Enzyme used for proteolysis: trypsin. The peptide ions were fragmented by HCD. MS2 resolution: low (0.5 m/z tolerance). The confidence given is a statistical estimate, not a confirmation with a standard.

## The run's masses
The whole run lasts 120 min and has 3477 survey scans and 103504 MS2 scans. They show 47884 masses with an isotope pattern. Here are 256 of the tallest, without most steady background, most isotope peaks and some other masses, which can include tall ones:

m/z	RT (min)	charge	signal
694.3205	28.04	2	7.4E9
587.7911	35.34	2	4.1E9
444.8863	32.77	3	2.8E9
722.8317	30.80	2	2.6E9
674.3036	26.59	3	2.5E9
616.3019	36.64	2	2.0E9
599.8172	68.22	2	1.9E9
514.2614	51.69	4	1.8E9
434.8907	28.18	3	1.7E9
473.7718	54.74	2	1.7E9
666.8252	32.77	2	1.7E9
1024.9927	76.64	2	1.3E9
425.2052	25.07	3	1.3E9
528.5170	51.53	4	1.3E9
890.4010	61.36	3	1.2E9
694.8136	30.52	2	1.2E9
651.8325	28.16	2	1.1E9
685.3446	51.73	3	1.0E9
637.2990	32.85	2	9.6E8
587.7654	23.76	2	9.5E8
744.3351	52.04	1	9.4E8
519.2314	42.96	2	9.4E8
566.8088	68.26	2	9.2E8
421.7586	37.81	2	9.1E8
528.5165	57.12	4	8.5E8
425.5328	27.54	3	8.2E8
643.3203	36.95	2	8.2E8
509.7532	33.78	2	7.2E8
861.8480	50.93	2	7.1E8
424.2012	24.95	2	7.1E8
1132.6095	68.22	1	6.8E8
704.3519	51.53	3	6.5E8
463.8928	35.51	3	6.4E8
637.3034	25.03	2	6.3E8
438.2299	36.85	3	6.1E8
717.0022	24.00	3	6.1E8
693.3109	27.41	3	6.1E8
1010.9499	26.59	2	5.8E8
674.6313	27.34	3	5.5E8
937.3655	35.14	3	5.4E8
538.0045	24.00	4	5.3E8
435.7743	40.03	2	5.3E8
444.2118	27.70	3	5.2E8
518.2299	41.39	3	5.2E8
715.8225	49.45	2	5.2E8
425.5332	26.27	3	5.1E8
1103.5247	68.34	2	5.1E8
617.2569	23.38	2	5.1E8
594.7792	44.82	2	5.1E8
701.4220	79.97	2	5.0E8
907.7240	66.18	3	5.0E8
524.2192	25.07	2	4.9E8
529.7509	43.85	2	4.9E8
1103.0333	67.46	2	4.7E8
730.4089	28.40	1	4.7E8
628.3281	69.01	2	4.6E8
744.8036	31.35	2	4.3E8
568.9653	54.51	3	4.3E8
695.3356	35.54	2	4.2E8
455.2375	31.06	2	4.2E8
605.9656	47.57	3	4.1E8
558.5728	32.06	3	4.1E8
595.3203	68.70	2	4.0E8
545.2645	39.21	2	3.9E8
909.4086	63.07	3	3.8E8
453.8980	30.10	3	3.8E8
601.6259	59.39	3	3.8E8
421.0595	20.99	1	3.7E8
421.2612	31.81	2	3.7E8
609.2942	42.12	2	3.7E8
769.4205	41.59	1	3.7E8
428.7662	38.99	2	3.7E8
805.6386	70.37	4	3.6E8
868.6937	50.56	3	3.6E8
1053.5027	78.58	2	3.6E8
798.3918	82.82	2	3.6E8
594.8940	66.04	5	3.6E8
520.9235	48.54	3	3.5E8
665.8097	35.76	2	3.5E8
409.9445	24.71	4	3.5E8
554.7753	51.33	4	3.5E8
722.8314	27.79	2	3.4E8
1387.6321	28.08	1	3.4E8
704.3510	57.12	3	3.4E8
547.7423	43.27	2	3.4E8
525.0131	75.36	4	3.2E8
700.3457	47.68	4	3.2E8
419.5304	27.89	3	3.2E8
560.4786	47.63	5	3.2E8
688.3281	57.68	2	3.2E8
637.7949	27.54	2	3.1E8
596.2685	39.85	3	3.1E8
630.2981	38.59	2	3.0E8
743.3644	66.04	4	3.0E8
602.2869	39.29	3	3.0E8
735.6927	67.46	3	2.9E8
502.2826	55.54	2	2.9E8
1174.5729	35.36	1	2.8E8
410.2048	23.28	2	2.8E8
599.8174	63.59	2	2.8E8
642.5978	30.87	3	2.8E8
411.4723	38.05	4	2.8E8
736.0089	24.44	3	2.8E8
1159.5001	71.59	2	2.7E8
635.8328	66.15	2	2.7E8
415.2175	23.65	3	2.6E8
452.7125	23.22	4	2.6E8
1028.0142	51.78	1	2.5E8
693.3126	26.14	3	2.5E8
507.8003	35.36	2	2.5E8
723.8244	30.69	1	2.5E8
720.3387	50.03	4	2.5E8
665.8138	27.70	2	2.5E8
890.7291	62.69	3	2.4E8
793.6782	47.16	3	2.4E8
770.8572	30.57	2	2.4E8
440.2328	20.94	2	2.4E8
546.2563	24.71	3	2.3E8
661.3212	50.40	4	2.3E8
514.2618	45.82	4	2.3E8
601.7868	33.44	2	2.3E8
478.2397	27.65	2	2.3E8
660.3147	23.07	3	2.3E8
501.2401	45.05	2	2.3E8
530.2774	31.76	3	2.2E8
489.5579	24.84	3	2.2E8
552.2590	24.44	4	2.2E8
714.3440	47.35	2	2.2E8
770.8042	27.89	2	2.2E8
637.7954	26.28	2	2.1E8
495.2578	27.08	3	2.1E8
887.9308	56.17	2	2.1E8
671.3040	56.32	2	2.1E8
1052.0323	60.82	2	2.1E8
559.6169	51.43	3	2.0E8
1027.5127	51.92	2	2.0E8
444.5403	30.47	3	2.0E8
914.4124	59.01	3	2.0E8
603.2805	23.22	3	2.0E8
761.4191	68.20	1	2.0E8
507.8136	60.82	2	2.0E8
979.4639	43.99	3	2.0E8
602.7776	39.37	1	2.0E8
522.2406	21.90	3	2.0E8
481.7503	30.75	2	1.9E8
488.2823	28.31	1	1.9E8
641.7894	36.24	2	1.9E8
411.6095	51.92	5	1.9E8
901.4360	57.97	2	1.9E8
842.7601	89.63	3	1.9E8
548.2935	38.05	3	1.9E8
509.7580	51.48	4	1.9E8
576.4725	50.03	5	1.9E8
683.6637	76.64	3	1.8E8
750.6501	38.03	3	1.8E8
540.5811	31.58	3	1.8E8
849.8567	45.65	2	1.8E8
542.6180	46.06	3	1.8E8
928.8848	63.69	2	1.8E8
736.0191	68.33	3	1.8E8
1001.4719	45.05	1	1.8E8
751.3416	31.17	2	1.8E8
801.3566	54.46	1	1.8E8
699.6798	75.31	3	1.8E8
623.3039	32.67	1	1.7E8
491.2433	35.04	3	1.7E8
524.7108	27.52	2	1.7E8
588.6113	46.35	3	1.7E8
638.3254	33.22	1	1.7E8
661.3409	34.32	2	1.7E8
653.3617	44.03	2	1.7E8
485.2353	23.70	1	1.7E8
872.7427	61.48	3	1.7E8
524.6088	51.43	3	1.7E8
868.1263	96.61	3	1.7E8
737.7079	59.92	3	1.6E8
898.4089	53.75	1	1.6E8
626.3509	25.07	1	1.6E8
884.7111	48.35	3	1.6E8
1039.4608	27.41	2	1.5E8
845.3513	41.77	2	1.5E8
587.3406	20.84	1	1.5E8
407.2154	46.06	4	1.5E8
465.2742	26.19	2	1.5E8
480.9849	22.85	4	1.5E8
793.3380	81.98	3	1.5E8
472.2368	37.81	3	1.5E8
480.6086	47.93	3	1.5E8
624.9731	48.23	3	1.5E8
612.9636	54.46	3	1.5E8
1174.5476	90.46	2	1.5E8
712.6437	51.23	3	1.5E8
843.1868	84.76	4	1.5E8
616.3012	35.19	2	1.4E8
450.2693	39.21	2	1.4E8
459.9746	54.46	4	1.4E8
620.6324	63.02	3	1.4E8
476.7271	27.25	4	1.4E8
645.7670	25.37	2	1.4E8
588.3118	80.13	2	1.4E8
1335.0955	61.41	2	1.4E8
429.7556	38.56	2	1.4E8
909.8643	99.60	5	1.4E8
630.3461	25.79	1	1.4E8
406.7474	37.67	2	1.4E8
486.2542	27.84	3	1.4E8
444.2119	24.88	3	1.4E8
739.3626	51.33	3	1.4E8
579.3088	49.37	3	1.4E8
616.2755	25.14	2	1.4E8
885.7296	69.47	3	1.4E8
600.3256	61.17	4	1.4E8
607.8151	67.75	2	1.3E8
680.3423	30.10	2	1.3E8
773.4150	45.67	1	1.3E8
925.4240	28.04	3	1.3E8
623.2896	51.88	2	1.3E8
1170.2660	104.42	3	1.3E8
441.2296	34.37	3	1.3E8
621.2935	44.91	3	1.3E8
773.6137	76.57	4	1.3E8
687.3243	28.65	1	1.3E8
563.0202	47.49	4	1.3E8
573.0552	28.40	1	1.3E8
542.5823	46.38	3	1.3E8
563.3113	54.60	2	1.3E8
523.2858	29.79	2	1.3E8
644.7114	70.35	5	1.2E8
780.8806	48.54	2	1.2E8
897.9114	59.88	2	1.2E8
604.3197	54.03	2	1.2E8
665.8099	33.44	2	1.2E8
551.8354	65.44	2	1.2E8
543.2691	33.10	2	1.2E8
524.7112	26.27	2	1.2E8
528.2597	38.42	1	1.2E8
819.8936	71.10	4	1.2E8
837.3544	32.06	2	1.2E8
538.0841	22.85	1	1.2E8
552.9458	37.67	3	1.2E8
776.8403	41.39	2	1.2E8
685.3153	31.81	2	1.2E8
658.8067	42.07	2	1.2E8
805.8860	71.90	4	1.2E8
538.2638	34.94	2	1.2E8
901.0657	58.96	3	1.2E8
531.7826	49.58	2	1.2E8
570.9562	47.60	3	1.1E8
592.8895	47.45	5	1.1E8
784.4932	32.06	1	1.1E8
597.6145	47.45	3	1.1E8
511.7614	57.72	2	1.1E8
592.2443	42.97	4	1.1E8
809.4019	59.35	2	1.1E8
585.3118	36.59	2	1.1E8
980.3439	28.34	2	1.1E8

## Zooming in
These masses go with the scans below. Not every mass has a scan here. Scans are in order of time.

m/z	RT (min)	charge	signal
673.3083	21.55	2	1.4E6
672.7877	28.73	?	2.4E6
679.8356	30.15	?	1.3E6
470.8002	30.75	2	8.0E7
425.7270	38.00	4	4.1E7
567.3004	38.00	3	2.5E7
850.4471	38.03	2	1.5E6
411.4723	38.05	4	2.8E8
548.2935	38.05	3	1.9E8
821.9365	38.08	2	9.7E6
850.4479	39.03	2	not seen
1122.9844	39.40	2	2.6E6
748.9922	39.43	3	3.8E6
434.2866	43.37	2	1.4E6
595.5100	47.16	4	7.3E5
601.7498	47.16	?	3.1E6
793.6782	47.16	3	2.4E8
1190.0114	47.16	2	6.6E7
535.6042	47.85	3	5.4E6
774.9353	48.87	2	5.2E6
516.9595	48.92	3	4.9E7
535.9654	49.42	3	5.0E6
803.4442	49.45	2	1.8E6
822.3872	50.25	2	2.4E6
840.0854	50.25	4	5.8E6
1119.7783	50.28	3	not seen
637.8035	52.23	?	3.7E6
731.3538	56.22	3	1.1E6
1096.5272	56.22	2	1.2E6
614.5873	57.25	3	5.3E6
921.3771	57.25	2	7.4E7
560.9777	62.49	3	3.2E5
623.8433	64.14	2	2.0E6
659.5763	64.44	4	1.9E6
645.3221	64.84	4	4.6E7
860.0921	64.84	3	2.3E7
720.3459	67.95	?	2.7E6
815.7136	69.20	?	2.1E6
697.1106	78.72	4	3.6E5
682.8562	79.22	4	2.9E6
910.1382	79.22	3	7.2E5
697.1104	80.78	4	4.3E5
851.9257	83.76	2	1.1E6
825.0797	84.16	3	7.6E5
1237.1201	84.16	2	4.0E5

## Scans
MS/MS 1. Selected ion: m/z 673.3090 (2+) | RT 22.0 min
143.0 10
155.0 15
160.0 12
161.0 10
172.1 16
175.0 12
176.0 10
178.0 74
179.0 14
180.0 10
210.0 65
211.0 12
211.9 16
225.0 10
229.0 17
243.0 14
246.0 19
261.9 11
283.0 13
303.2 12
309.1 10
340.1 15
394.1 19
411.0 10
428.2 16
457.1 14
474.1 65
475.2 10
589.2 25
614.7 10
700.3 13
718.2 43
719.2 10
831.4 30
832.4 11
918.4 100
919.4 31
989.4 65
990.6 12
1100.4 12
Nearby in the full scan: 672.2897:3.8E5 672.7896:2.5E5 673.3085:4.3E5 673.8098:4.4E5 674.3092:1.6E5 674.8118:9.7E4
Peak annotations:
y1+ +R 175.0
y3+ +AG 303.2
y5+ +GN 474.1
y6+ +N(+0.98) 589.2
y7+ +E 718.2
y8+ +L 831.4
y9+ +S 918.4
y10+ +A 989.4
b3+ +GGN 229.0
b5+ +QA 428.2
y5-NH3+ 457.1
y7-H2O+ 700.3
y11-NH3+ 1100.4
b3-NH3+ 211.9
b4-NH3+ 340.1
b5-NH3+ 411.0
y5+ isotope 475.2
y7+ isotope 719.2
y8+ isotope 832.4
y9+ isotope 919.4
y10+ isotope 990.6
Call: GGNQASLEN(+0.98)GNAGR 0.90; GGNQASLENGN(+0.98)AGR 0.05

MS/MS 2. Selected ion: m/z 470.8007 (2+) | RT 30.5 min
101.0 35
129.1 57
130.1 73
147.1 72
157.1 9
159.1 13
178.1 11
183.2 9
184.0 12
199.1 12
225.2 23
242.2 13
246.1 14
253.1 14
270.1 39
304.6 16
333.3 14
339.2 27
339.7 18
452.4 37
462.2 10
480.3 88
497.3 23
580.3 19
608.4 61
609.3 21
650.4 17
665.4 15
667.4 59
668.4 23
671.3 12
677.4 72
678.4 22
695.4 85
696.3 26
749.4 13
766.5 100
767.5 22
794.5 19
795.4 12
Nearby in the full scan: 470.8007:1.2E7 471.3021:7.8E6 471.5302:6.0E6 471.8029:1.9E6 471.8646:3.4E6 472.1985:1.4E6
Peak annotations:
y1+ +K 147.1
y2+ +V 246.1
y3+ +S 333.3
y6+ +PLQ 671.3
b2+ +RL 270.1
b4+ +PL 480.3
b5+ +Q 608.4
b5++ 304.6
b6+ +S 695.4
b7+ +V 794.5
y1-NH3+ 130.1
b2-NH3+ 253.1
b6-H2O+ 677.4
a1+ 129.1
a2+ 242.2
a3+ 339.2
a5+ 580.3
b5+ isotope 609.3
b6+ isotope 696.3
b7+ isotope 795.4
Call: RLPLQSVK 0.99

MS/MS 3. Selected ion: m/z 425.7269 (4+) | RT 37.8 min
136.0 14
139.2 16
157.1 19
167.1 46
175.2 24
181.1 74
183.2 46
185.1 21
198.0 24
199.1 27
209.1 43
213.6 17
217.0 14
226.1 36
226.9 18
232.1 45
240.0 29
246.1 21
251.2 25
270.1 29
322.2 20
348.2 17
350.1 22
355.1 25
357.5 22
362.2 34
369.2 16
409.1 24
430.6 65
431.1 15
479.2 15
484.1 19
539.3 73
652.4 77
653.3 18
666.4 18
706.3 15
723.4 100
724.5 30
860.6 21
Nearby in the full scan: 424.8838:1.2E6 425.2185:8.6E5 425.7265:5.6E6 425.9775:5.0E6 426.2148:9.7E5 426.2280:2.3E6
Peak annotations: no assignments
Call: unassigned

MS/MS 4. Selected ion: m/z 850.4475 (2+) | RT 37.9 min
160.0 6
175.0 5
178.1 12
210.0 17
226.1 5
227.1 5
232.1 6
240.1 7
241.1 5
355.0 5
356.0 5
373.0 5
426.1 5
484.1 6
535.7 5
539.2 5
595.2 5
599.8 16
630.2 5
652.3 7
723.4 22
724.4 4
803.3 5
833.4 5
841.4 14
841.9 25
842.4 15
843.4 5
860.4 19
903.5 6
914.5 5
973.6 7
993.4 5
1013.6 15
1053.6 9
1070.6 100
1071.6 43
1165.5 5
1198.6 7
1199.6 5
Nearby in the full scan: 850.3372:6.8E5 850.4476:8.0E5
Peak annotations:
y1+ +R 175.0
y2+ +G 232.1
y3+ +H(+57.02) 426.1
y4+ +L 539.2
y5+ +L 652.3
y6+ +A 723.4
y7+ +H 860.4
y8+ +L 973.6
y9+ +P 1070.6
y9++ 535.7
y10+ +K 1198.6
y10++ 599.8
b3+ +QDE 373.0
b5+ +EK 630.2
y9-NH3+ 1053.6
b2-H2O+ 226.1
b3-H2O+ 355.0
b4-H2O+ 484.1
precursor-H2O++ 841.4
y6+ isotope 724.4
y9+ isotope 1071.6
y10+ isotope 1199.6
Call: QDEEKPLHALLH(+57.02)GR 0.90

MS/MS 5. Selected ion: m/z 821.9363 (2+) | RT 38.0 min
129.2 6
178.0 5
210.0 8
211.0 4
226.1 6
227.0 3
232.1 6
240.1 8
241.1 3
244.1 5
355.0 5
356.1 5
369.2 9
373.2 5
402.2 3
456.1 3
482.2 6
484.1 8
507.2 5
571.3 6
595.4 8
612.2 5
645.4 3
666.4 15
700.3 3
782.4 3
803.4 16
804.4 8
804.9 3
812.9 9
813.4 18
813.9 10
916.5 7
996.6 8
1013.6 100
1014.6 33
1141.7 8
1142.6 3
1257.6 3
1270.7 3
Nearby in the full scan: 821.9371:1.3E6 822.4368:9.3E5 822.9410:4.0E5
Relative to scan 4, this peptide measures about 57.02 Da lighter. Recurring here: scan 4's b3+ and y2+. Moved by the same mass: scan 4's y3+ to 369.2, y4+ to 482.2, y5+ to 595.4, y6+ to 666.4, y7+ to 803.4.
Peak annotations:
y2+ +GR 232.1
y3+ +H 369.2
y4+ +L 482.2
y5+ +L 595.4
y6+ +A 666.4
y7+ +H 803.4
y7++ 402.2
y8+ +L 916.5
y9+ +P 1013.6
y10+ +K 1141.7
y10++ 571.3
y11+ +E 1270.7
y12++ +E 700.3
b2+ +QD 244.1
b3+ +E 373.2
y9-NH3+ 996.6
b2-H2O+ 226.1
b3-H2O+ 355.0
b4-H2O+ 484.1
b5-H2O+ 612.2
b11-NH3+ 1257.6
precursor-H2O++ 812.9
precursor-NH3++ 813.9
y7+ isotope 804.4
y9+ isotope 1014.6
y10+ isotope 1142.6
Call: QDEEKPLHALLHGR 0.99

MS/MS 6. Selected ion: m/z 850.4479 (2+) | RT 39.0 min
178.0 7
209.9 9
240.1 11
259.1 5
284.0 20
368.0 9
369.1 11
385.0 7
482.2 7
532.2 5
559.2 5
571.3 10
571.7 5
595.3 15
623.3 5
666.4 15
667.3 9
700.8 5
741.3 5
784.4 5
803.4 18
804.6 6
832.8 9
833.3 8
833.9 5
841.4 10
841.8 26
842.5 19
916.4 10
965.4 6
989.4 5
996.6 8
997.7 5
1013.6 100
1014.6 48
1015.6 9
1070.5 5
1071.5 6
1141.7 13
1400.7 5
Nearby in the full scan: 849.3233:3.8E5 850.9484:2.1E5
Compared with scan 5, the neutral mass is about 57.02 Da heavier. The peaks in common include that scan's y4+, y5+, y6+, y7+, y8+, y9+, y10+ and y10++.
Peak annotations:
y3+ +HGR 369.1
y4+ +L 482.2
y5+ +L 595.3
y6+ +A 666.4
y7+ +H 803.4
y8+ +L 916.4
y9+ +P 1013.6
y10+ +K 1141.7
y10++ 571.3
y12++ +EE 700.8
b4+ 559.2
b6+ +KP 784.4
y9-NH3+ 996.6
b2-NH3+ 284.0
precursor-H2O++ 841.4
y7+ isotope 804.6
y9-NH3+ isotope 997.7
y9+ isotope 1014.6
Call: (+57.02)-QDEEKPLHALLHGR 0.65; QD(+57.02)EEKPLHALLHGR 0.05

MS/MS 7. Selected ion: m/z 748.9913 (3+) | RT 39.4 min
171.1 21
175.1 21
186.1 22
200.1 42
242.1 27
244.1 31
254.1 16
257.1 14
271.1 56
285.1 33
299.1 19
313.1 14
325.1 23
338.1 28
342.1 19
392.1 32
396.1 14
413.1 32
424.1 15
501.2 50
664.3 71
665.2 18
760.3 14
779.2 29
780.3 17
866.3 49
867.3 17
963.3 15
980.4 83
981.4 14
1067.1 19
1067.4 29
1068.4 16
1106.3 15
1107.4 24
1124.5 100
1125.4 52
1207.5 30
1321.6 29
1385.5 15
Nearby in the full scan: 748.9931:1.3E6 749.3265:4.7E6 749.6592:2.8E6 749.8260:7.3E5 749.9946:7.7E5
Peak annotations:
y1+ +R 175.1
y2+ +Y 338.1
y3+ +Y 501.2
y4+ +Y 664.3
y5+ +D 779.2
y6+ +S 866.3
y7+ +N 980.4
y8+ +S 1067.4
y9+ +G 1124.5
y11+ +NM(+15.99) 1385.5
b3+ +AAQ 271.1
b4+ +A 342.1
b5+ +A 413.1
y7-NH3+ 963.3
y9-NH3+ 1107.4
b3-NH3+ 254.1
b4-NH3+ 325.1
b5-NH3+ 396.1
y4+ isotope 665.2
y5+ isotope 780.3
y7+ isotope 981.4
y8+ isotope 1068.4
y9+ isotope 1125.4
Call: AAQAAVANYNM(+15.99)GSNSDYYYR 0.99

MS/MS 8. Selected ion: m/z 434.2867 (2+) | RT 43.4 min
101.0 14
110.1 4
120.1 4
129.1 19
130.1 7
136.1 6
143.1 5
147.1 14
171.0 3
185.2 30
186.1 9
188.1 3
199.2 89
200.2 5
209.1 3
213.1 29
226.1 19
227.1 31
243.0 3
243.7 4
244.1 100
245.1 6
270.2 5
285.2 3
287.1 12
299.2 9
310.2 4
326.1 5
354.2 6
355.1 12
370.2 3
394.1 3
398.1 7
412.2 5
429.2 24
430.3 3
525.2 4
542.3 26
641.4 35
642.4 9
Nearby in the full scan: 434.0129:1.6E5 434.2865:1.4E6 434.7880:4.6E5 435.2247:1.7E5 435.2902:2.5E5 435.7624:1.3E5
Peak annotations:
y1+ +K 147.1
y2+ +P 244.1
y4+ +AP 412.2
y6+ +KT 641.4
b2+ +II 227.1
b3+ +K 355.1
y1-H2O+ 129.1
y2-H2O+ 226.1
b2-H2O+ 209.1
a2+ 199.2
y6+ isotope 642.4
Call: IIKTAPPK 0.90

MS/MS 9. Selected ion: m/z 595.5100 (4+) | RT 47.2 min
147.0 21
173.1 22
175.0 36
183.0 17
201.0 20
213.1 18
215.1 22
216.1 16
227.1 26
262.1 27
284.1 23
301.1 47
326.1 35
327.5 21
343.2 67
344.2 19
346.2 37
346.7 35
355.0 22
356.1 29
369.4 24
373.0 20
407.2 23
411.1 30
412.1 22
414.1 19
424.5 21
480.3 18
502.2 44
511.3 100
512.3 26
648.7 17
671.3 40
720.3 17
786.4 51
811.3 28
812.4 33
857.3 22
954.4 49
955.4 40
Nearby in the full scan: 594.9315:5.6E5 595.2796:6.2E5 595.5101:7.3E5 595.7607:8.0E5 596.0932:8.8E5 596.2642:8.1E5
Peak annotations:
y1+ +R 175.0
y3+ +PA 343.2
y4+ +A 414.1
y5+ +P 511.3
y6+ +C(+57.02) 671.3
y7+ +D 786.4
y8+ +A 857.3
y9+ +P 954.4
b2+ +DG 173.1
b3+ +Q 301.1
b3-NH3+ 284.1
y5+ isotope 512.3
Call: DGQVTC(+57.02)FVETC(+57.02)QPADC(+57.02)PAPAR 0.99

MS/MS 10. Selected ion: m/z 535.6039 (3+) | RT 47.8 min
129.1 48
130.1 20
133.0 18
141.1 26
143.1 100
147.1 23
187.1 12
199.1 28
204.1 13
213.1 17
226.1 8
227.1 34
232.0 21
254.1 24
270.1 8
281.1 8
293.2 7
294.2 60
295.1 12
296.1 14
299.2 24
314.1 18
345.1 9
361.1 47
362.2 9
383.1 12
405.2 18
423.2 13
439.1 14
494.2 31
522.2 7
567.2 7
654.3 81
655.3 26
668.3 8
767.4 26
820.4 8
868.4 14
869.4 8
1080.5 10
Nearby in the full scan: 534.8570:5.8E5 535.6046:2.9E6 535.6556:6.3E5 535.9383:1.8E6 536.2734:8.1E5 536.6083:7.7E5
Peak annotations:
y1+ +K 147.1
y2+ +F 294.2
y3+ +E 423.2
y4+ +A 494.2
y5+ +C(+57.02) 654.3
y6+ +L 767.4
y7+ +T 868.4
y9+ +PD 1080.5
b2+ +(+57.02)-LK 299.2
y1-H2O+ 129.1
y3-H2O+ 405.2
b2-H2O+ 281.1
b7-H2O+ 820.4
a1+ 143.1
y5+ isotope 655.3
y7+ isotope 869.4
Call: (+57.02)-LKPEPDTLC(+57.02)AEFK 0.65; LK(+57.02)PEPDTLC(+57.02)AEFK 0.05

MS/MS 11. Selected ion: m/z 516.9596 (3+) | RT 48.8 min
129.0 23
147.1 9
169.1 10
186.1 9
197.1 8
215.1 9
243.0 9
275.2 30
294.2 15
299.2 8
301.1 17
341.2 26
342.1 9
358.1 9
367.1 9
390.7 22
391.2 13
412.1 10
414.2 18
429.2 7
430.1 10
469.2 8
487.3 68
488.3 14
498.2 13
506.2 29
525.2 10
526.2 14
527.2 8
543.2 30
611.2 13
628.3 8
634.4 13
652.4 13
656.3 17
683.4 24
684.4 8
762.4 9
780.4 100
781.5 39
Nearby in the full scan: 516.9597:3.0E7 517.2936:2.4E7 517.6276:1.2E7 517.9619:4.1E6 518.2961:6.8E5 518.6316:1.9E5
Peak annotations:
y1+ +K 147.1
y2+ +K 275.2
y4+ +PD 487.3
y6+ +PV 683.4
y7+ +P 780.4
y7++ 390.7
b2+ +IE 243.0
b3+ +D 358.1
b4+ +A 429.2
b5+ +N 543.2
b6+ +L 656.3
y1-H2O+ 129.0
y4-H2O+ 469.2
y7-H2O+ 762.4
b5-H2O+ 525.2
b5-NH3+ 526.2
a2+ 215.1
a6+ 628.3
y4+ isotope 488.3
y6+ isotope 684.4
y7+ isotope 781.5
Call: IEDANLIPPVPDKK 0.50; LEDANLIPPVPDKK 0.50

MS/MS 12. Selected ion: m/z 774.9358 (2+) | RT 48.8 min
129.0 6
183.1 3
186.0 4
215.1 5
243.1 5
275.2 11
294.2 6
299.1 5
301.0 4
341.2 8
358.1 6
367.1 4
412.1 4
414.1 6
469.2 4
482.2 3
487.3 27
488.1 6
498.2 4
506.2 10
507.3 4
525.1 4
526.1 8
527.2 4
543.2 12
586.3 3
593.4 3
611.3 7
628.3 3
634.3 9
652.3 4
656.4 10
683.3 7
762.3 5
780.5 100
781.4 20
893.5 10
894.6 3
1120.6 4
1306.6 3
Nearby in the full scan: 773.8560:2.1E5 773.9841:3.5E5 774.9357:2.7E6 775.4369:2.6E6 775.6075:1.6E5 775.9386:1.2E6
Peak annotations:
y2+ +KK 275.2
y4+ +PD 487.3
y5+ +V 586.3
y6+ +P 683.3
y7+ +P 780.5
y8+ +I 893.5
y10+ +NL 1120.6
y12+ +DA 1306.6
b2+ +IE 243.1
b3+ +D 358.1
b5+ +AN 543.2
b6+ +L 656.4
y1-H2O+ 129.0
y4-H2O+ 469.2
y7-H2O+ 762.3
b3-NH3+ 341.2
b4-NH3+ 412.1
b5-H2O+ 525.1
b5-NH3+ 526.1
a2+ 215.1
a6+ 628.3
y4+ isotope 488.1
b5-NH3+ isotope 527.2
y7+ isotope 781.4
y8+ isotope 894.6
Call: IEDANLIPPVPDKK 0.50; LEDANLIPPVPDKK 0.50

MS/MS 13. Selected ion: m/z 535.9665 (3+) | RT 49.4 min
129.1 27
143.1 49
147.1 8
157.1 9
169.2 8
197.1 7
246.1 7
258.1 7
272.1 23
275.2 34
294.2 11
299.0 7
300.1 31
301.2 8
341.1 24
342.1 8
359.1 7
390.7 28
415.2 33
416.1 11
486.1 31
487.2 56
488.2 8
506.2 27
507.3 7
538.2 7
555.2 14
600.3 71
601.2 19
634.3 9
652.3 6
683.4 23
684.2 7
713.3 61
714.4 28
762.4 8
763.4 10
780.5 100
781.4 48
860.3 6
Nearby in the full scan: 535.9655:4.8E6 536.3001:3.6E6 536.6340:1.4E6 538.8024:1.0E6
Peak annotations:
y1+ +K 147.1
y2+ +K 275.2
y4+ +PD 487.2
y5++ +V 294.2
y6+ +P 683.4
y7+ +P 780.5
y7++ 390.7
b2+ +(+57.02)-IE 300.1
b3+ +D 415.2
b4+ +A 486.1
b5+ +N 600.3
b6+ +L 713.3
y2-NH3+ 258.1
y7-H2O+ 762.4
y7-NH3+ 763.4
a1+ 143.1
a2+ 272.1
y1-H2O+ or y2-H2O++ 129.1
b3+ isotope 416.1
y4+ isotope 488.2
b5+ isotope 601.2
y6+ isotope 684.2
b6+ isotope 714.4
y7+ isotope 781.4
Call: (+57.02)-IEDANLIPPVPDKK 0.35; (+57.02)-LEDANLIPPVPDKK 0.35

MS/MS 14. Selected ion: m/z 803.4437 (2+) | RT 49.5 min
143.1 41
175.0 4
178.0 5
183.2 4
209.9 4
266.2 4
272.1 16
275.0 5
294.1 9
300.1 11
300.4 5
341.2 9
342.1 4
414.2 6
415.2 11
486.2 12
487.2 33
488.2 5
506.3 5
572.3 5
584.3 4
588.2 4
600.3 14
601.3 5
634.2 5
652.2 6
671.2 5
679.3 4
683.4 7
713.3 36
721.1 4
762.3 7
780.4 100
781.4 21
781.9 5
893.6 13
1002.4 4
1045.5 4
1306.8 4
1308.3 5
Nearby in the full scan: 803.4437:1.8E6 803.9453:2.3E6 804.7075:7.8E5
Peak annotations:
y4+ 487.2
y6+ +PV 683.4
y7+ +P 780.4
y8+ +I 893.6
y12+ 1306.8
b2+ +(+57.02)-IE 300.1
b3+ +D 415.2
b4+ +A 486.2
b5+ +N 600.3
b6+ +L 713.3
y7-H2O+ 762.3
b9-H2O+ 1002.4
a1+ 143.1
a2+ 272.1
a5+ 572.3
y4+ isotope 488.2
b5+ isotope 601.3
y7+ isotope 781.4
Call: (+57.02)-IEDANLIPPVPDKK 0.35; (+57.02)-LEDANLIPPVPDKK 0.35

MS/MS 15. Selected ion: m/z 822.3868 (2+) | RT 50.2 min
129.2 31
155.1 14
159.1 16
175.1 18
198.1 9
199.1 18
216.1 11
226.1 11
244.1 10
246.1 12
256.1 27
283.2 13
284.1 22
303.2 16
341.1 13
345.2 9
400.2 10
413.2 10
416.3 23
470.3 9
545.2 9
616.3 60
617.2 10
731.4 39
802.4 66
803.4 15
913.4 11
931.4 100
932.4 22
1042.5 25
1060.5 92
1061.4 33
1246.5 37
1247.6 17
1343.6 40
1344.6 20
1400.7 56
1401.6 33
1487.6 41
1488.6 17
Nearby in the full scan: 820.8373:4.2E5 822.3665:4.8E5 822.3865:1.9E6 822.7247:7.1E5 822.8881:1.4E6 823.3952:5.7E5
Peak annotations:
y1+ +R 175.1
y2+ +A 246.1
y3+ +V 345.2
y4+ +A 416.3
y5+ +E 545.2
y6+ +A 616.3
y7+ +D 731.4
y8+ +A 802.4
y9+ +E 931.4
y10+ +E 1060.5
y11+ +W 1246.5
y12+ +P 1343.6
y13+ +G 1400.7
y14+ +S 1487.6
b2+ +(+57.02)-VS 244.1
b8+ 913.4
y10-H2O+ 1042.5
b2-H2O+ 226.1
b3-H2O+ 283.2
b3-NH3+ 284.1
a1+ 129.2
a2+ 216.1
imm W 159.1
y6+ isotope 617.2
y8+ isotope 803.4
y9+ isotope 932.4
y10+ isotope 1061.4
y11+ isotope 1247.6
y12+ isotope 1344.6
y13+ isotope 1401.6
y14+ isotope 1488.6
Call: (+57.02)-VSGPWEEADAEAVAR 0.85

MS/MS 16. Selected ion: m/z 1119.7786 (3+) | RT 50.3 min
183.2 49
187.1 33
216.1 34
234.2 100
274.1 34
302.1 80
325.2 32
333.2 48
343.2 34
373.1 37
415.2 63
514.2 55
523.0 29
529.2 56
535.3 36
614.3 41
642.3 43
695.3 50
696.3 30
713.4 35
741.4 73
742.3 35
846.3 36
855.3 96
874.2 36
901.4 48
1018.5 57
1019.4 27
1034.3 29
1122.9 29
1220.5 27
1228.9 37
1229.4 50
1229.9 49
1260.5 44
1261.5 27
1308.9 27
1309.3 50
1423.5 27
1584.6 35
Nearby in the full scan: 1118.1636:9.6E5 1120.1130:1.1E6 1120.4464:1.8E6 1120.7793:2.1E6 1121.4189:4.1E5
Peak annotations:
y2+ +SK 234.2
y3+ +V 333.2
y5+ +SD 535.3
y6+ +C(+57.02) 695.3
y7+ +C(+57.02) 855.3
y8+ +Y 1018.5
y11+ +YNQ 1423.5
y17++ 1122.9
y19++ +PD 1229.4
y20++ +C(+57.02) 1309.3
b3+ +KVD 343.2
b5+ +AD 529.2
b6+ +L 642.3
b7+ +V 741.4
b8+ +C(+57.02) 901.4
b3-H2O+ 325.2
b11+ or y10+ 1260.5
b7+ isotope 742.3
y8+ isotope 1019.4
Call: KVDADLVC(+57.02)PDFC(+57.02)C(+57.02)GHC(+57.02)YNQYC(+57.02)C(+57.02)SDVSK 0.99

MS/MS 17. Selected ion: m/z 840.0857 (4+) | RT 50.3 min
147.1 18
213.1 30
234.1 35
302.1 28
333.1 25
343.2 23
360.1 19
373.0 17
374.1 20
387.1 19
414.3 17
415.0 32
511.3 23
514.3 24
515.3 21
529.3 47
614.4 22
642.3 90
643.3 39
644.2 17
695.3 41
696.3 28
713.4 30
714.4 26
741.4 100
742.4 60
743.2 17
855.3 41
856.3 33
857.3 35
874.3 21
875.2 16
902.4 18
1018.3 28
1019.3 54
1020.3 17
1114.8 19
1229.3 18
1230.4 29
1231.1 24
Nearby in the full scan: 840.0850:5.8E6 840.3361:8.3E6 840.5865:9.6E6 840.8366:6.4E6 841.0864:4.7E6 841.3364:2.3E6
The same neutral mass as scan 16, in a different charge state and at about the same time. Shared peaks include scan 16's b6+, b7+, y2+, y3+, y6+, y7+, y8+ and y19++.
Peak annotations:
y1+ +K 147.1
y2+ +S 234.1
y3+ +V 333.1
y6+ +C(+57.02)SD 695.3
y7+ +C(+57.02) 855.3
y8+ +Y 1018.3
y19++ 1229.3
b3+ +KVD 343.2
b4+ +A 414.3
b5+ +D 529.3
b6+ +L 642.3
b7+ +V 741.4
b5-H2O+ 511.3
a6+ 614.4
a7+ 713.4
b6+ isotope 643.3
b7+ isotope 742.4
Call: KVDADLVC(+57.02)PDFC(+57.02)C(+57.02)GHC(+57.02)YNQYC(+57.02)C(+57.02)SDVSK 0.90

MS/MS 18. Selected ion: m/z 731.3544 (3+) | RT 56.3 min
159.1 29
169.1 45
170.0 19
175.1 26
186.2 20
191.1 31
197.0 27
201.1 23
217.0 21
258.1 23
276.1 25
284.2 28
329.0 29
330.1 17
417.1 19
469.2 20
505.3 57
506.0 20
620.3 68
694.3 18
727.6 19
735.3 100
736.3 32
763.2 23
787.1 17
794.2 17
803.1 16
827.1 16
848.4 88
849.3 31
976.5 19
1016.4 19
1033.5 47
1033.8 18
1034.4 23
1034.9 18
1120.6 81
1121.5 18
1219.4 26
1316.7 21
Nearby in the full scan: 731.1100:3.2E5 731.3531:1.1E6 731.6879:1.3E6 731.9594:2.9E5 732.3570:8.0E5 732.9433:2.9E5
Peak annotations:
y1+ +R 175.1
y5+ 505.3
y6+ +D 620.3
y7+ +D 735.3
y8+ +L 848.4
y9+ +Q 976.5
y10+ +G 1033.5
y11+ +S 1120.6
y13+ +PV 1316.7
b7+ 763.2
b15++ 787.1
y4-NH3+ 417.1
y10-NH3+ 1016.4
b2-H2O+ 201.1
b3-H2O+ 329.0
a2+ 191.1
y7+ isotope 736.3
y8+ isotope 849.3
y11+ isotope 1121.5
Call: AFQEASELPVSGQLDDATSAR 0.99

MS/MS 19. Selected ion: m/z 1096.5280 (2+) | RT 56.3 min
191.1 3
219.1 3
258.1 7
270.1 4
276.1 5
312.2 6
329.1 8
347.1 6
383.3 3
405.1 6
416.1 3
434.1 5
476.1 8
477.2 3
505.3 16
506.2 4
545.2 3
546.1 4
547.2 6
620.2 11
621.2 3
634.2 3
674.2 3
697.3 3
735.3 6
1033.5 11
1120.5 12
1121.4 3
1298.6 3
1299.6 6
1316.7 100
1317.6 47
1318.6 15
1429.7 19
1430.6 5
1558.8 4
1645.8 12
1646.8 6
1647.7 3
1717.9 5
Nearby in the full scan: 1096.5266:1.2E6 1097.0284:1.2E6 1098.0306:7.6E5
The same neutral mass as scan 18, in a different charge state and at about the same time. Shared peaks include scan 18's y5+, y6+, y10+, y11+ and y13+.
Peak annotations:
y4+ 434.1
y5+ +A 505.3
y6+ +D 620.2
y10+ 1033.5
y11+ +S 1120.5
y13+ +PV 1316.7
y14+ +L 1429.7
y15+ +E 1558.8
y16+ +S 1645.8
b2+ +AF 219.1
b3+ +Q 347.1
b4+ +E 476.1
b5+ +A 547.2
b6+ +S 634.2
y4-H2O+ 416.1
y13-H2O+ 1298.6
y13-NH3+ 1299.6
b3-H2O+ 329.1
a2+ 191.1
b4+ isotope 477.2
y5+ isotope 506.2
y6+ isotope 621.2
y11+ isotope 1121.4
y13+ isotope 1317.6
y14+ isotope 1430.6
y16+ isotope 1646.8
Call: AFQEASELPVSGQLDDATSAR 0.99

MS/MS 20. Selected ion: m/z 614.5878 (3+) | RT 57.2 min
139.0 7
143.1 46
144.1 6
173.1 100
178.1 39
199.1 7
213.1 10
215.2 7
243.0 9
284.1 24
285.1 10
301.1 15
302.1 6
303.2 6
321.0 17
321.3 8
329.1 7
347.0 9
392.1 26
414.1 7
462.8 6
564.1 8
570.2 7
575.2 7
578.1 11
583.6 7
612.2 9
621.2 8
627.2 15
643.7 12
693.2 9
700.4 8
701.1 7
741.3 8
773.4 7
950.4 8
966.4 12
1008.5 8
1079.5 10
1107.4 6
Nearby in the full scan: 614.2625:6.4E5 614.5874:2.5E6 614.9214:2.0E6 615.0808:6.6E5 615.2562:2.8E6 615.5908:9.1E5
Peak annotations:
y2+ +GP 173.1
b2+ +C(+57.02)C(+57.02) 321.0
b3+ +A 392.1
b5+ +AD 578.1
b6+ +D 693.2
b8+ +KE 950.4
y3-H2O+ 284.1
b2-H2O+ 303.2
Call: C(+57.02)C(+57.02)AADDKEGC(+57.02)FLLEGP 0.99

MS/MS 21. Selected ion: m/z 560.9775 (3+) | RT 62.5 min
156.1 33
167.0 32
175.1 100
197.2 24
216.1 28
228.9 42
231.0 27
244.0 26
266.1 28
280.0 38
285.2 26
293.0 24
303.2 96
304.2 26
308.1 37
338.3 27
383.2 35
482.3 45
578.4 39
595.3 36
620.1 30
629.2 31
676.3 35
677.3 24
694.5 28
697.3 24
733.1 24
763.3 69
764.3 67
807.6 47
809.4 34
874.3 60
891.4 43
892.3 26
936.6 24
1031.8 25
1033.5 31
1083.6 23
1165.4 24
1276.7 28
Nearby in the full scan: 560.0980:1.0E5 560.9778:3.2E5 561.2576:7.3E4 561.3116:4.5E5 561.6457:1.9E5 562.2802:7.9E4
Peak annotations:
y1+ +R 175.1
y4+ +LGH 482.3
y5+ +L 595.3
y6+ +V 694.5
y7+ +L 807.6
y8+ +E 936.6
y9+ +P 1033.5
y12+ +GAD 1276.7
b2+ +(+57.02)-HL 308.1
b8+ 874.3
a1+ 167.0
a2+ 280.0
y6-H2O+ or b13-H2O++ 676.3
Call: (+57.02)-HLPGADPELVLLGHR 0.55; H(+57.02)LPGADPELVLLGHR 0.20

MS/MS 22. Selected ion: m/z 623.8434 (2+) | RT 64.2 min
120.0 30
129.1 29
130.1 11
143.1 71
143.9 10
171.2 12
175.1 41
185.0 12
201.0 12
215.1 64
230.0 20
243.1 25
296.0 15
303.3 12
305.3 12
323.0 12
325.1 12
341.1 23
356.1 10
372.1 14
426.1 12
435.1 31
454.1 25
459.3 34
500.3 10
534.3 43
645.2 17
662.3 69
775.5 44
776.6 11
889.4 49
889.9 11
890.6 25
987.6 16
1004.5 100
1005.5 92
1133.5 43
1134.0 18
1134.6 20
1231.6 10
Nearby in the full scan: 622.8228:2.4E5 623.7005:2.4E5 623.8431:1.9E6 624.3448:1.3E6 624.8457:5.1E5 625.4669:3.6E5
Peak annotations:
y1+ +R 175.1
y3+ +LF 435.1
y4+ +V 534.3
y5+ +Q 662.3
y6+ +L 775.5
y7+ +N 889.4
y8+ +N(+0.98) 1004.5
y9+ +E 1133.5
b2+ +IE 243.1
y8-NH3+ 987.6
b3-NH3+ 341.1
b4-H2O+ 454.1
a2+ 215.1
imm F 120.0
y6+ isotope 776.6
Call: IEN(+0.98)NLQVLFR 0.70; IENN(+0.98)LQVLFR 0.30

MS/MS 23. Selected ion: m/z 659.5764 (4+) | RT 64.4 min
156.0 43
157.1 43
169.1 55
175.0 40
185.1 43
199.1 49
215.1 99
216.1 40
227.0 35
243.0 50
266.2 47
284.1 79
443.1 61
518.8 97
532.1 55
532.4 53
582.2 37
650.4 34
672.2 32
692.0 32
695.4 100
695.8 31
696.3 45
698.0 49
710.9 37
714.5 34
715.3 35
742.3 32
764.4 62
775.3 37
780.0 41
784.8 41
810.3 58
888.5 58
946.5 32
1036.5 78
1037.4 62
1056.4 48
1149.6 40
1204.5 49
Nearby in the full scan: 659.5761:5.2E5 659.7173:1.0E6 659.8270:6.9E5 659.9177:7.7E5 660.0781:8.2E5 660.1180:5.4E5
Peak annotations:
y1+ +R 175.0
y4+ +PLF 532.1
y5+ +Y 695.4
y6+ +D 810.3
y8+ +PE 1036.5
y10+ +PA 1204.5
y12++ +GK 695.8
y17+++ 698.0
y19+++ +FL 784.8
b2+ +SP 185.1
b3+ +V 284.1
y8+ isotope 1037.4
Call: SPVFLYEDH(+57.02)TGKPAPEDYPLFR 0.20; SPVFLYE(+57.02)DHTGKPAPEDYPLFR 0.05; SPVFLYED(+57.02)HTGKPAPEDYPLFR 0.05

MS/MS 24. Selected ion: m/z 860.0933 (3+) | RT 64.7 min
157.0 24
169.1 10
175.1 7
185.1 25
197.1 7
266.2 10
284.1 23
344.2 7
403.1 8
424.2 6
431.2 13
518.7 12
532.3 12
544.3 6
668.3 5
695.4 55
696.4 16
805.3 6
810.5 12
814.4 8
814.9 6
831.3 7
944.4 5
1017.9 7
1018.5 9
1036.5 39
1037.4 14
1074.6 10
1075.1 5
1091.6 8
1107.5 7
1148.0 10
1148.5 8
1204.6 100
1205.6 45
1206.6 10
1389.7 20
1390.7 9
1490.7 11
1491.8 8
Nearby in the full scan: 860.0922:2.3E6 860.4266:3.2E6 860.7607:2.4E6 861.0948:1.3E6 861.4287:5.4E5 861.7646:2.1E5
Peak annotations:
y1+ +R 175.1
y4+ +PLF 532.3
y6+ +DY 810.5
y8+ +PE 1036.5
y8++ 518.7
y9+ +A 1107.5
y10+ +P 1204.6
y12+ +GK 1389.7
y13+ +T 1490.7
y14++ +H 814.4
y17++ +YED 1017.9
y18++ +L 1074.6
y19++ +F 1148.0
y21+++ +PV 831.3
b2+ +SP 185.1
b3+ +V 284.1
b4+ +F 431.2
b5+ +L 544.3
y14-H2O++ 805.3
b3-H2O+ 266.2
a4+ 403.1
a2+ or y1-H2O+ 157.0
y5+ or y12++ 695.4
y8+ isotope 1037.4
y10+ isotope 1205.6
y12+ isotope 1390.7
y13+ isotope 1491.8
Call: SPVFLYEDHTGKPAPEDYPLFR 0.99

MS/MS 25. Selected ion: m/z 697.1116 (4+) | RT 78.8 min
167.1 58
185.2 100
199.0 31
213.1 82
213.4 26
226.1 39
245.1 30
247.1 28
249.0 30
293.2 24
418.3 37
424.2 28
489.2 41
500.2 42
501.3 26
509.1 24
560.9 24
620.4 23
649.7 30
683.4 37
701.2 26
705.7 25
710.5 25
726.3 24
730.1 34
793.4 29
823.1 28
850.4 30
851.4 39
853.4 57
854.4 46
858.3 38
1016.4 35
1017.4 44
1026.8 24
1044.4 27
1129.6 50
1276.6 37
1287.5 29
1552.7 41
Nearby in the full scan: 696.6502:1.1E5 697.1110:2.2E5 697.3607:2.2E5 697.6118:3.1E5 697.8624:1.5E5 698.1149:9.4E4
Peak annotations:
y4+ 489.2
y4++ 245.1
y5+ +H(+57.02) 683.4
y7+ +GL 853.4
y8+ +Y 1016.4
y8++ 509.1
y9+ +L 1129.6
y10+ +F 1276.6
y12+ +EF 1552.7
y13++ +Y 858.3
y17++ 1044.4
y22++ 1287.5
b2+ +VL 213.1
a2+ 185.2
Call: VLVSGLEPSTSYEFFLYGLH(+57.02)EGKR 0.40

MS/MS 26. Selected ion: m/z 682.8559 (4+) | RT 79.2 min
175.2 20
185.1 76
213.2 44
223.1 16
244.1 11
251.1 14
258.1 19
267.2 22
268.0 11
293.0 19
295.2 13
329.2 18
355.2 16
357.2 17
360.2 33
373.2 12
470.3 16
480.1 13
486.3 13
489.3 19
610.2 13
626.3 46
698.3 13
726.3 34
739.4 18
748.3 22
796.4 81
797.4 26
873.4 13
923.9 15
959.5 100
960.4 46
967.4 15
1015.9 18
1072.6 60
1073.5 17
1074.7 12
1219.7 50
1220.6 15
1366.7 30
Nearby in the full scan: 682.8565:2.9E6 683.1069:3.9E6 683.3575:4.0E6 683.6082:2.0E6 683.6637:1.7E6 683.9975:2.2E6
Peak annotations:
y1+ +R 175.2
y3+ +GK 360.2
y4+ +E 489.3
y5+ +H 626.3
y6+ +L 739.4
y7+ +G 796.4
y8+ +Y 959.5
y8++ 480.1
y9+ +L 1072.6
y10+ +F 1219.7
y11+ +F 1366.7
y12++ +E 748.3
y14++ +SY 873.4
y15++ +T 923.9
y17++ +PS 1015.9
b2+ +VL 213.2
b7+ 698.3
a2+ 185.1
y16++ or b17++ 967.4
y7+ isotope 797.4
y8+ isotope 960.4
y9+ isotope 1073.5
y10+ isotope 1220.6
Call: VLVSGLEPSTSYEFFLYGLHEGKR 0.99

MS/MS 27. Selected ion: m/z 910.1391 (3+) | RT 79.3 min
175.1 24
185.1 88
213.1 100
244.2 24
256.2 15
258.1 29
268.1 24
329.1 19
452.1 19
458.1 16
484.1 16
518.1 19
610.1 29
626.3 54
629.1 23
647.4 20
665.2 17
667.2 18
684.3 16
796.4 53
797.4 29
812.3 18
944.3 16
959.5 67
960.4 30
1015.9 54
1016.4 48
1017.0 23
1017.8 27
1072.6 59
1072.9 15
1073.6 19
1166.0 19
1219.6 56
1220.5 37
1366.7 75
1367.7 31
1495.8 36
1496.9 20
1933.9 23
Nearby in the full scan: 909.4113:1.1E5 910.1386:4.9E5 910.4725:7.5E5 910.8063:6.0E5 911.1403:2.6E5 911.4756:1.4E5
The same neutral mass as scan 26, at another charge and at about the same time. Recurring here: scan 26's y1+, y5+, y7+, y8+, y9+, y10+, y11+ and y17++.
Peak annotations:
y1+ +R 175.1
y5+ 626.3
y7+ +GL 796.4
y8+ +Y 959.5
y9+ +L 1072.6
y10+ +F 1219.6
y11+ +F 1366.7
y11++ 684.3
y12+ +E 1495.8
y16+ 1933.9
y17++ +P 1015.9
y20++ +GLE 1166.0
b2+ +VL 213.1
a2+ 185.1
y7+ isotope 797.4
y8+ isotope 960.4
y10+ isotope 1220.5
y11+ isotope 1367.7
y12+ isotope 1496.9
Call: VLVSGLEPSTSYEFFLYGLHEGKR 0.99

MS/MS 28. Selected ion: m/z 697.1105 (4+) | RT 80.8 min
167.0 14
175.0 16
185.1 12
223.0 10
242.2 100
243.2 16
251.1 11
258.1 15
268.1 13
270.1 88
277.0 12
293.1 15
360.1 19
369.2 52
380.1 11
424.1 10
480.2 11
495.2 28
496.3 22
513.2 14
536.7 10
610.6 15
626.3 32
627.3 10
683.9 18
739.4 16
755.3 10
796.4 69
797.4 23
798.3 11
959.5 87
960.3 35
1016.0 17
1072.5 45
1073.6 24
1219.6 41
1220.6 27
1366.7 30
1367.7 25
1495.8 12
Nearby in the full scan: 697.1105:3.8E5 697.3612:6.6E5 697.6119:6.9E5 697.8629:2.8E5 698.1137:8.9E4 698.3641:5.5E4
Relative to scan 27, the neutral mass is about 57.02 Da heavier. Recurring here: scan 27's y7+, y8+, y9+, y10+, y11+, y11++, y12+ and y17++. Shifted by that mass: that scan's b2+ to 270.1.
Peak annotations:
y1+ +R 175.0
y3+ +GK 360.1
y5+ +HE 626.3
y6+ +L 739.4
y7+ +G 796.4
y8+ +Y 959.5
y8++ 480.2
y9+ +L 1072.5
y9++ 536.7
y10+ +F 1219.6
y11+ +F 1366.7
y11++ 683.9
y12+ +E 1495.8
y17++ 1016.0
b2+ +(+57.02)-VL 270.1
b3+ +V 369.2
b3++ 185.1
b5+ +SG 513.2
b7+ +LE 755.3
b5-H2O+ 495.2
a2+ 242.2
y5+ isotope 627.3
y7+ isotope 797.4
y8+ isotope 960.3
y9+ isotope 1073.6
y10+ isotope 1220.6
y11+ isotope 1367.7
Call: (+57.02)-VLVSGLEPSTSYEFFLYGLHEGKR 0.75

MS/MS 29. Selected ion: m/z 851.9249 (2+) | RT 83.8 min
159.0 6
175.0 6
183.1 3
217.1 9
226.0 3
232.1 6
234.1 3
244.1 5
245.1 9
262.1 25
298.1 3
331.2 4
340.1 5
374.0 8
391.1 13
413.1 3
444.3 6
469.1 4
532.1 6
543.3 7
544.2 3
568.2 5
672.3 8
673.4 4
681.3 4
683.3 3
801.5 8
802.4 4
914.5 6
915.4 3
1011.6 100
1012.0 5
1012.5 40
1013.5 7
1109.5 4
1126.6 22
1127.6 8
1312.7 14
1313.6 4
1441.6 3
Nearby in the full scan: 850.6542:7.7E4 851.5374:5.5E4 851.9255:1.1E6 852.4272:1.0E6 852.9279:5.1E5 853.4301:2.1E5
Peak annotations:
y1+ +R 175.0
y2+ +G 232.1
y3+ +V 331.2
y4+ +I 444.3
y5+ +V 543.3
y6+ +E 672.3
y7+ +E 801.5
y8+ +L 914.5
y9+ +P 1011.6
y10+ +D 1126.6
y11+ +W 1312.7
y12+ +E 1441.6
b2+ +FN 262.1
b3+ +E 391.1
y10-NH3+ 1109.5
b2-H2O+ 244.1
b2-NH3+ 245.1
b3-NH3+ 374.0
a2+ 234.1
imm W 159.0
y5+ isotope 544.2
y6+ isotope 673.4
y7+ isotope 802.4
y8+ isotope 915.4
y10+ isotope 1127.6
y11+ isotope 1313.6
Call: FNEWDPLEEVIVGR 0.99

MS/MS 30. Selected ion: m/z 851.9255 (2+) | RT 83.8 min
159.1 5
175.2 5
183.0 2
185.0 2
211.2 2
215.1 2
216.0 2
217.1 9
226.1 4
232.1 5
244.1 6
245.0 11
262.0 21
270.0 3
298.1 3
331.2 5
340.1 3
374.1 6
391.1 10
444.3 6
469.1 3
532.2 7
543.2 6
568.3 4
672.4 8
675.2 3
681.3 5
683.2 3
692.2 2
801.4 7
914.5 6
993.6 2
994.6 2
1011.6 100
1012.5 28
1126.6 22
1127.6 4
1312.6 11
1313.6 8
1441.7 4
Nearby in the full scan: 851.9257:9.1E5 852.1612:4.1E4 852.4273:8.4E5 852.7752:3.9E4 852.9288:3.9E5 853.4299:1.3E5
Same precursor as scan 29 and at about the same time. Shared peaks include that scan's y5+, y6+, y7+, y8+, y9+, y10+, y11+ and y12+.
Peak annotations:
y1+ +R 175.2
y2+ +G 232.1
y3+ +V 331.2
y4+ +I 444.3
y5+ +V 543.2
y6+ +E 672.4
y7+ +E 801.4
y8+ +L 914.5
y9+ +P 1011.6
y10+ +D 1126.6
y11+ +W 1312.6
y12+ +E 1441.7
b2+ +FN 262.0
b3+ +E 391.1
b5+ +WD 692.2
y2-NH3+ 215.1
y9-H2O+ 993.6
b2-H2O+ 244.1
b2-NH3+ 245.0
b3-NH3+ 374.1
b5-NH3+ 675.2
imm W 159.1
y9+ isotope 1012.5
y10+ isotope 1127.6
y11+ isotope 1313.6
Call: FNEWDPLEEVIVGR 0.99

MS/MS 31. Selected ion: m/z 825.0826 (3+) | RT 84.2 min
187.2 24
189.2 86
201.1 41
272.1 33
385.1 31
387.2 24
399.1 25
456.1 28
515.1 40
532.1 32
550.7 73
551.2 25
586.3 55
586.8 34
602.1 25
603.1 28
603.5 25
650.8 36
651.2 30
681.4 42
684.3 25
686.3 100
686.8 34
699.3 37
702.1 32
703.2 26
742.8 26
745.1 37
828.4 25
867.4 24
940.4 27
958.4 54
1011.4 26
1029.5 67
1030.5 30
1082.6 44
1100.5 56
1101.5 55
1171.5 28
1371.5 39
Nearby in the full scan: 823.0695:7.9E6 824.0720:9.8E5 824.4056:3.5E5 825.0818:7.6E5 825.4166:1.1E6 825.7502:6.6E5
Peak annotations:
y2+ +IG 189.2
b8+ 699.3
b11+ +SDG 958.4
b12+ +A 1029.5
b13+ +A 1100.5
b13++ 550.7
b14+ +A 1171.5
b14++ 586.8
b15++ +E 650.8
b16+ +A 1371.5
b16++ 686.3
b17++ +L 742.8
b8-H2O+ 681.4
b11-H2O+ 940.4
b12-H2O+ 1011.4
b12+ isotope 1030.5
Call: TGPAASTLSDGAAAEALVESSEVAVIG 0.90

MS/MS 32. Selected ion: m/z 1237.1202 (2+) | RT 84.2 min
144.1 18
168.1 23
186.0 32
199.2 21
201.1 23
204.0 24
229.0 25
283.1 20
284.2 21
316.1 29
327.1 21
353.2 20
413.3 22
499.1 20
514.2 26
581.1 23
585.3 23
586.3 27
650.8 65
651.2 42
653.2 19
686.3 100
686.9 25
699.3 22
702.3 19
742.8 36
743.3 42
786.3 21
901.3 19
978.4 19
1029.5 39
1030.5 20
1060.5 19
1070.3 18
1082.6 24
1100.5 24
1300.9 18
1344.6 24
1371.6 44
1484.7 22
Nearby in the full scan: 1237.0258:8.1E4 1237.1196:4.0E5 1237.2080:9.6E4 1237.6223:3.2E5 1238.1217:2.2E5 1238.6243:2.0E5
The same neutral mass as scan 31, at another charge and at about the same time. The peaks in common include scan 31's b8+, b12+, b13+ and b16+.
Peak annotations:
b4+ 327.1
b7+ +AST 586.3
b8+ +L 699.3
b9+ +S 786.3
b10+ +D 901.3
b12+ +GA 1029.5
b13+ +A 1100.5
b16+ +AEA 1371.6
b17+ +L 1484.7
y8-H2O+ 743.3
b12+ isotope 1030.5
Call: TGPAASTLSDGAAAEALVESSEVAVIG 0.90

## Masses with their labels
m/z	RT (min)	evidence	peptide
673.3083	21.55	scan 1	GGNQASLEN(+0.98)GNAGR (site uncertain)
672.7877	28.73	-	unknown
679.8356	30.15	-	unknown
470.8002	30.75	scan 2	RLPLQSVK
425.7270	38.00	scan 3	unknown
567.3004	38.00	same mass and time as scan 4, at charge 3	QDEEKPLHALLH(+57.02)GR
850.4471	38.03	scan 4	QDEEKPLHALLH(+57.02)GR
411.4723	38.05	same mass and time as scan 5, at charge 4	QDEEKPLHALLHGR
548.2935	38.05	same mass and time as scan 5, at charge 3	QDEEKPLHALLHGR
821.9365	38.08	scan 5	QDEEKPLHALLHGR
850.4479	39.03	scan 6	(+57.02)-QDEEKPLHALLHGR (uncertain)
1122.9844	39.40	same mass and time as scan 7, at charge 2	AAQAAVANYNM(+15.99)GSNSDYYYR
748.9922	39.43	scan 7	AAQAAVANYNM(+15.99)GSNSDYYYR
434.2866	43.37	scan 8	IIKTAPPK
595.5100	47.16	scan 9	DGQVTC(+57.02)FVETC(+57.02)QPADC(+57.02)PAPAR
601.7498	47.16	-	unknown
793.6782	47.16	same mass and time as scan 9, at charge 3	DGQVTC(+57.02)FVETC(+57.02)QPADC(+57.02)PAPAR
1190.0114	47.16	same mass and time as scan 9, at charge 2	DGQVTC(+57.02)FVETC(+57.02)QPADC(+57.02)PAPAR
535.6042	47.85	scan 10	(+57.02)-LKPEPDTLC(+57.02)AEFK (uncertain)
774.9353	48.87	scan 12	IEDANLIPPVPDKK (I or L uncertain)
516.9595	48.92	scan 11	IEDANLIPPVPDKK (I or L uncertain)
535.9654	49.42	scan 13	(+57.02)-IEDANLIPPVPDKK (only a guess)
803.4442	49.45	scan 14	(+57.02)-IEDANLIPPVPDKK (only a guess)
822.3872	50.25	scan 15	(+57.02)-VSGPWEEADAEAVAR
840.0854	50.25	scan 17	KVDADLVC(+57.02)PDFC(+57.02)C(+57.02)GHC(+57.02)YNQYC(+57.02)C(+57.02)SDVSK
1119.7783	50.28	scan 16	KVDADLVC(+57.02)PDFC(+57.02)C(+57.02)GHC(+57.02)YNQYC(+57.02)C(+57.02)SDVSK
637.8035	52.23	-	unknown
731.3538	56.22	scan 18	AFQEASELPVSGQLDDATSAR
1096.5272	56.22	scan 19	AFQEASELPVSGQLDDATSAR
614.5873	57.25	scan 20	C(+57.02)C(+57.02)AADDKEGC(+57.02)FLLEGP
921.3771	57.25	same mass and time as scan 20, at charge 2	C(+57.02)C(+57.02)AADDKEGC(+57.02)FLLEGP
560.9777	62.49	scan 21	(+57.02)-HLPGADPELVLLGHR (uncertain)
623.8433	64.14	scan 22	IEN(+0.98)NLQVLFR (site uncertain)
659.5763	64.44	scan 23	SPVFLYEDH(+57.02)TGKPAPEDYPLFR (only a guess)
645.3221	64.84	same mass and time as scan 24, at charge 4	SPVFLYEDHTGKPAPEDYPLFR
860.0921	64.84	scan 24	SPVFLYEDHTGKPAPEDYPLFR
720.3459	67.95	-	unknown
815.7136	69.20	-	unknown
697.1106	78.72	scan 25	VLVSGLEPSTSYEFFLYGLH(+57.02)EGKR (only a guess)
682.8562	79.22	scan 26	VLVSGLEPSTSYEFFLYGLHEGKR
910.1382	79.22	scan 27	VLVSGLEPSTSYEFFLYGLHEGKR
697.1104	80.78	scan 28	(+57.02)-VLVSGLEPSTSYEFFLYGLHEGKR (uncertain)
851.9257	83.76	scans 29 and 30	FNEWDPLEEVIVGR
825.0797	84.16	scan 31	TGPAASTLSDGAAAEALVESSEVAVIG
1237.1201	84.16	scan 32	TGPAASTLSDGAAAEALVESSEVAVIG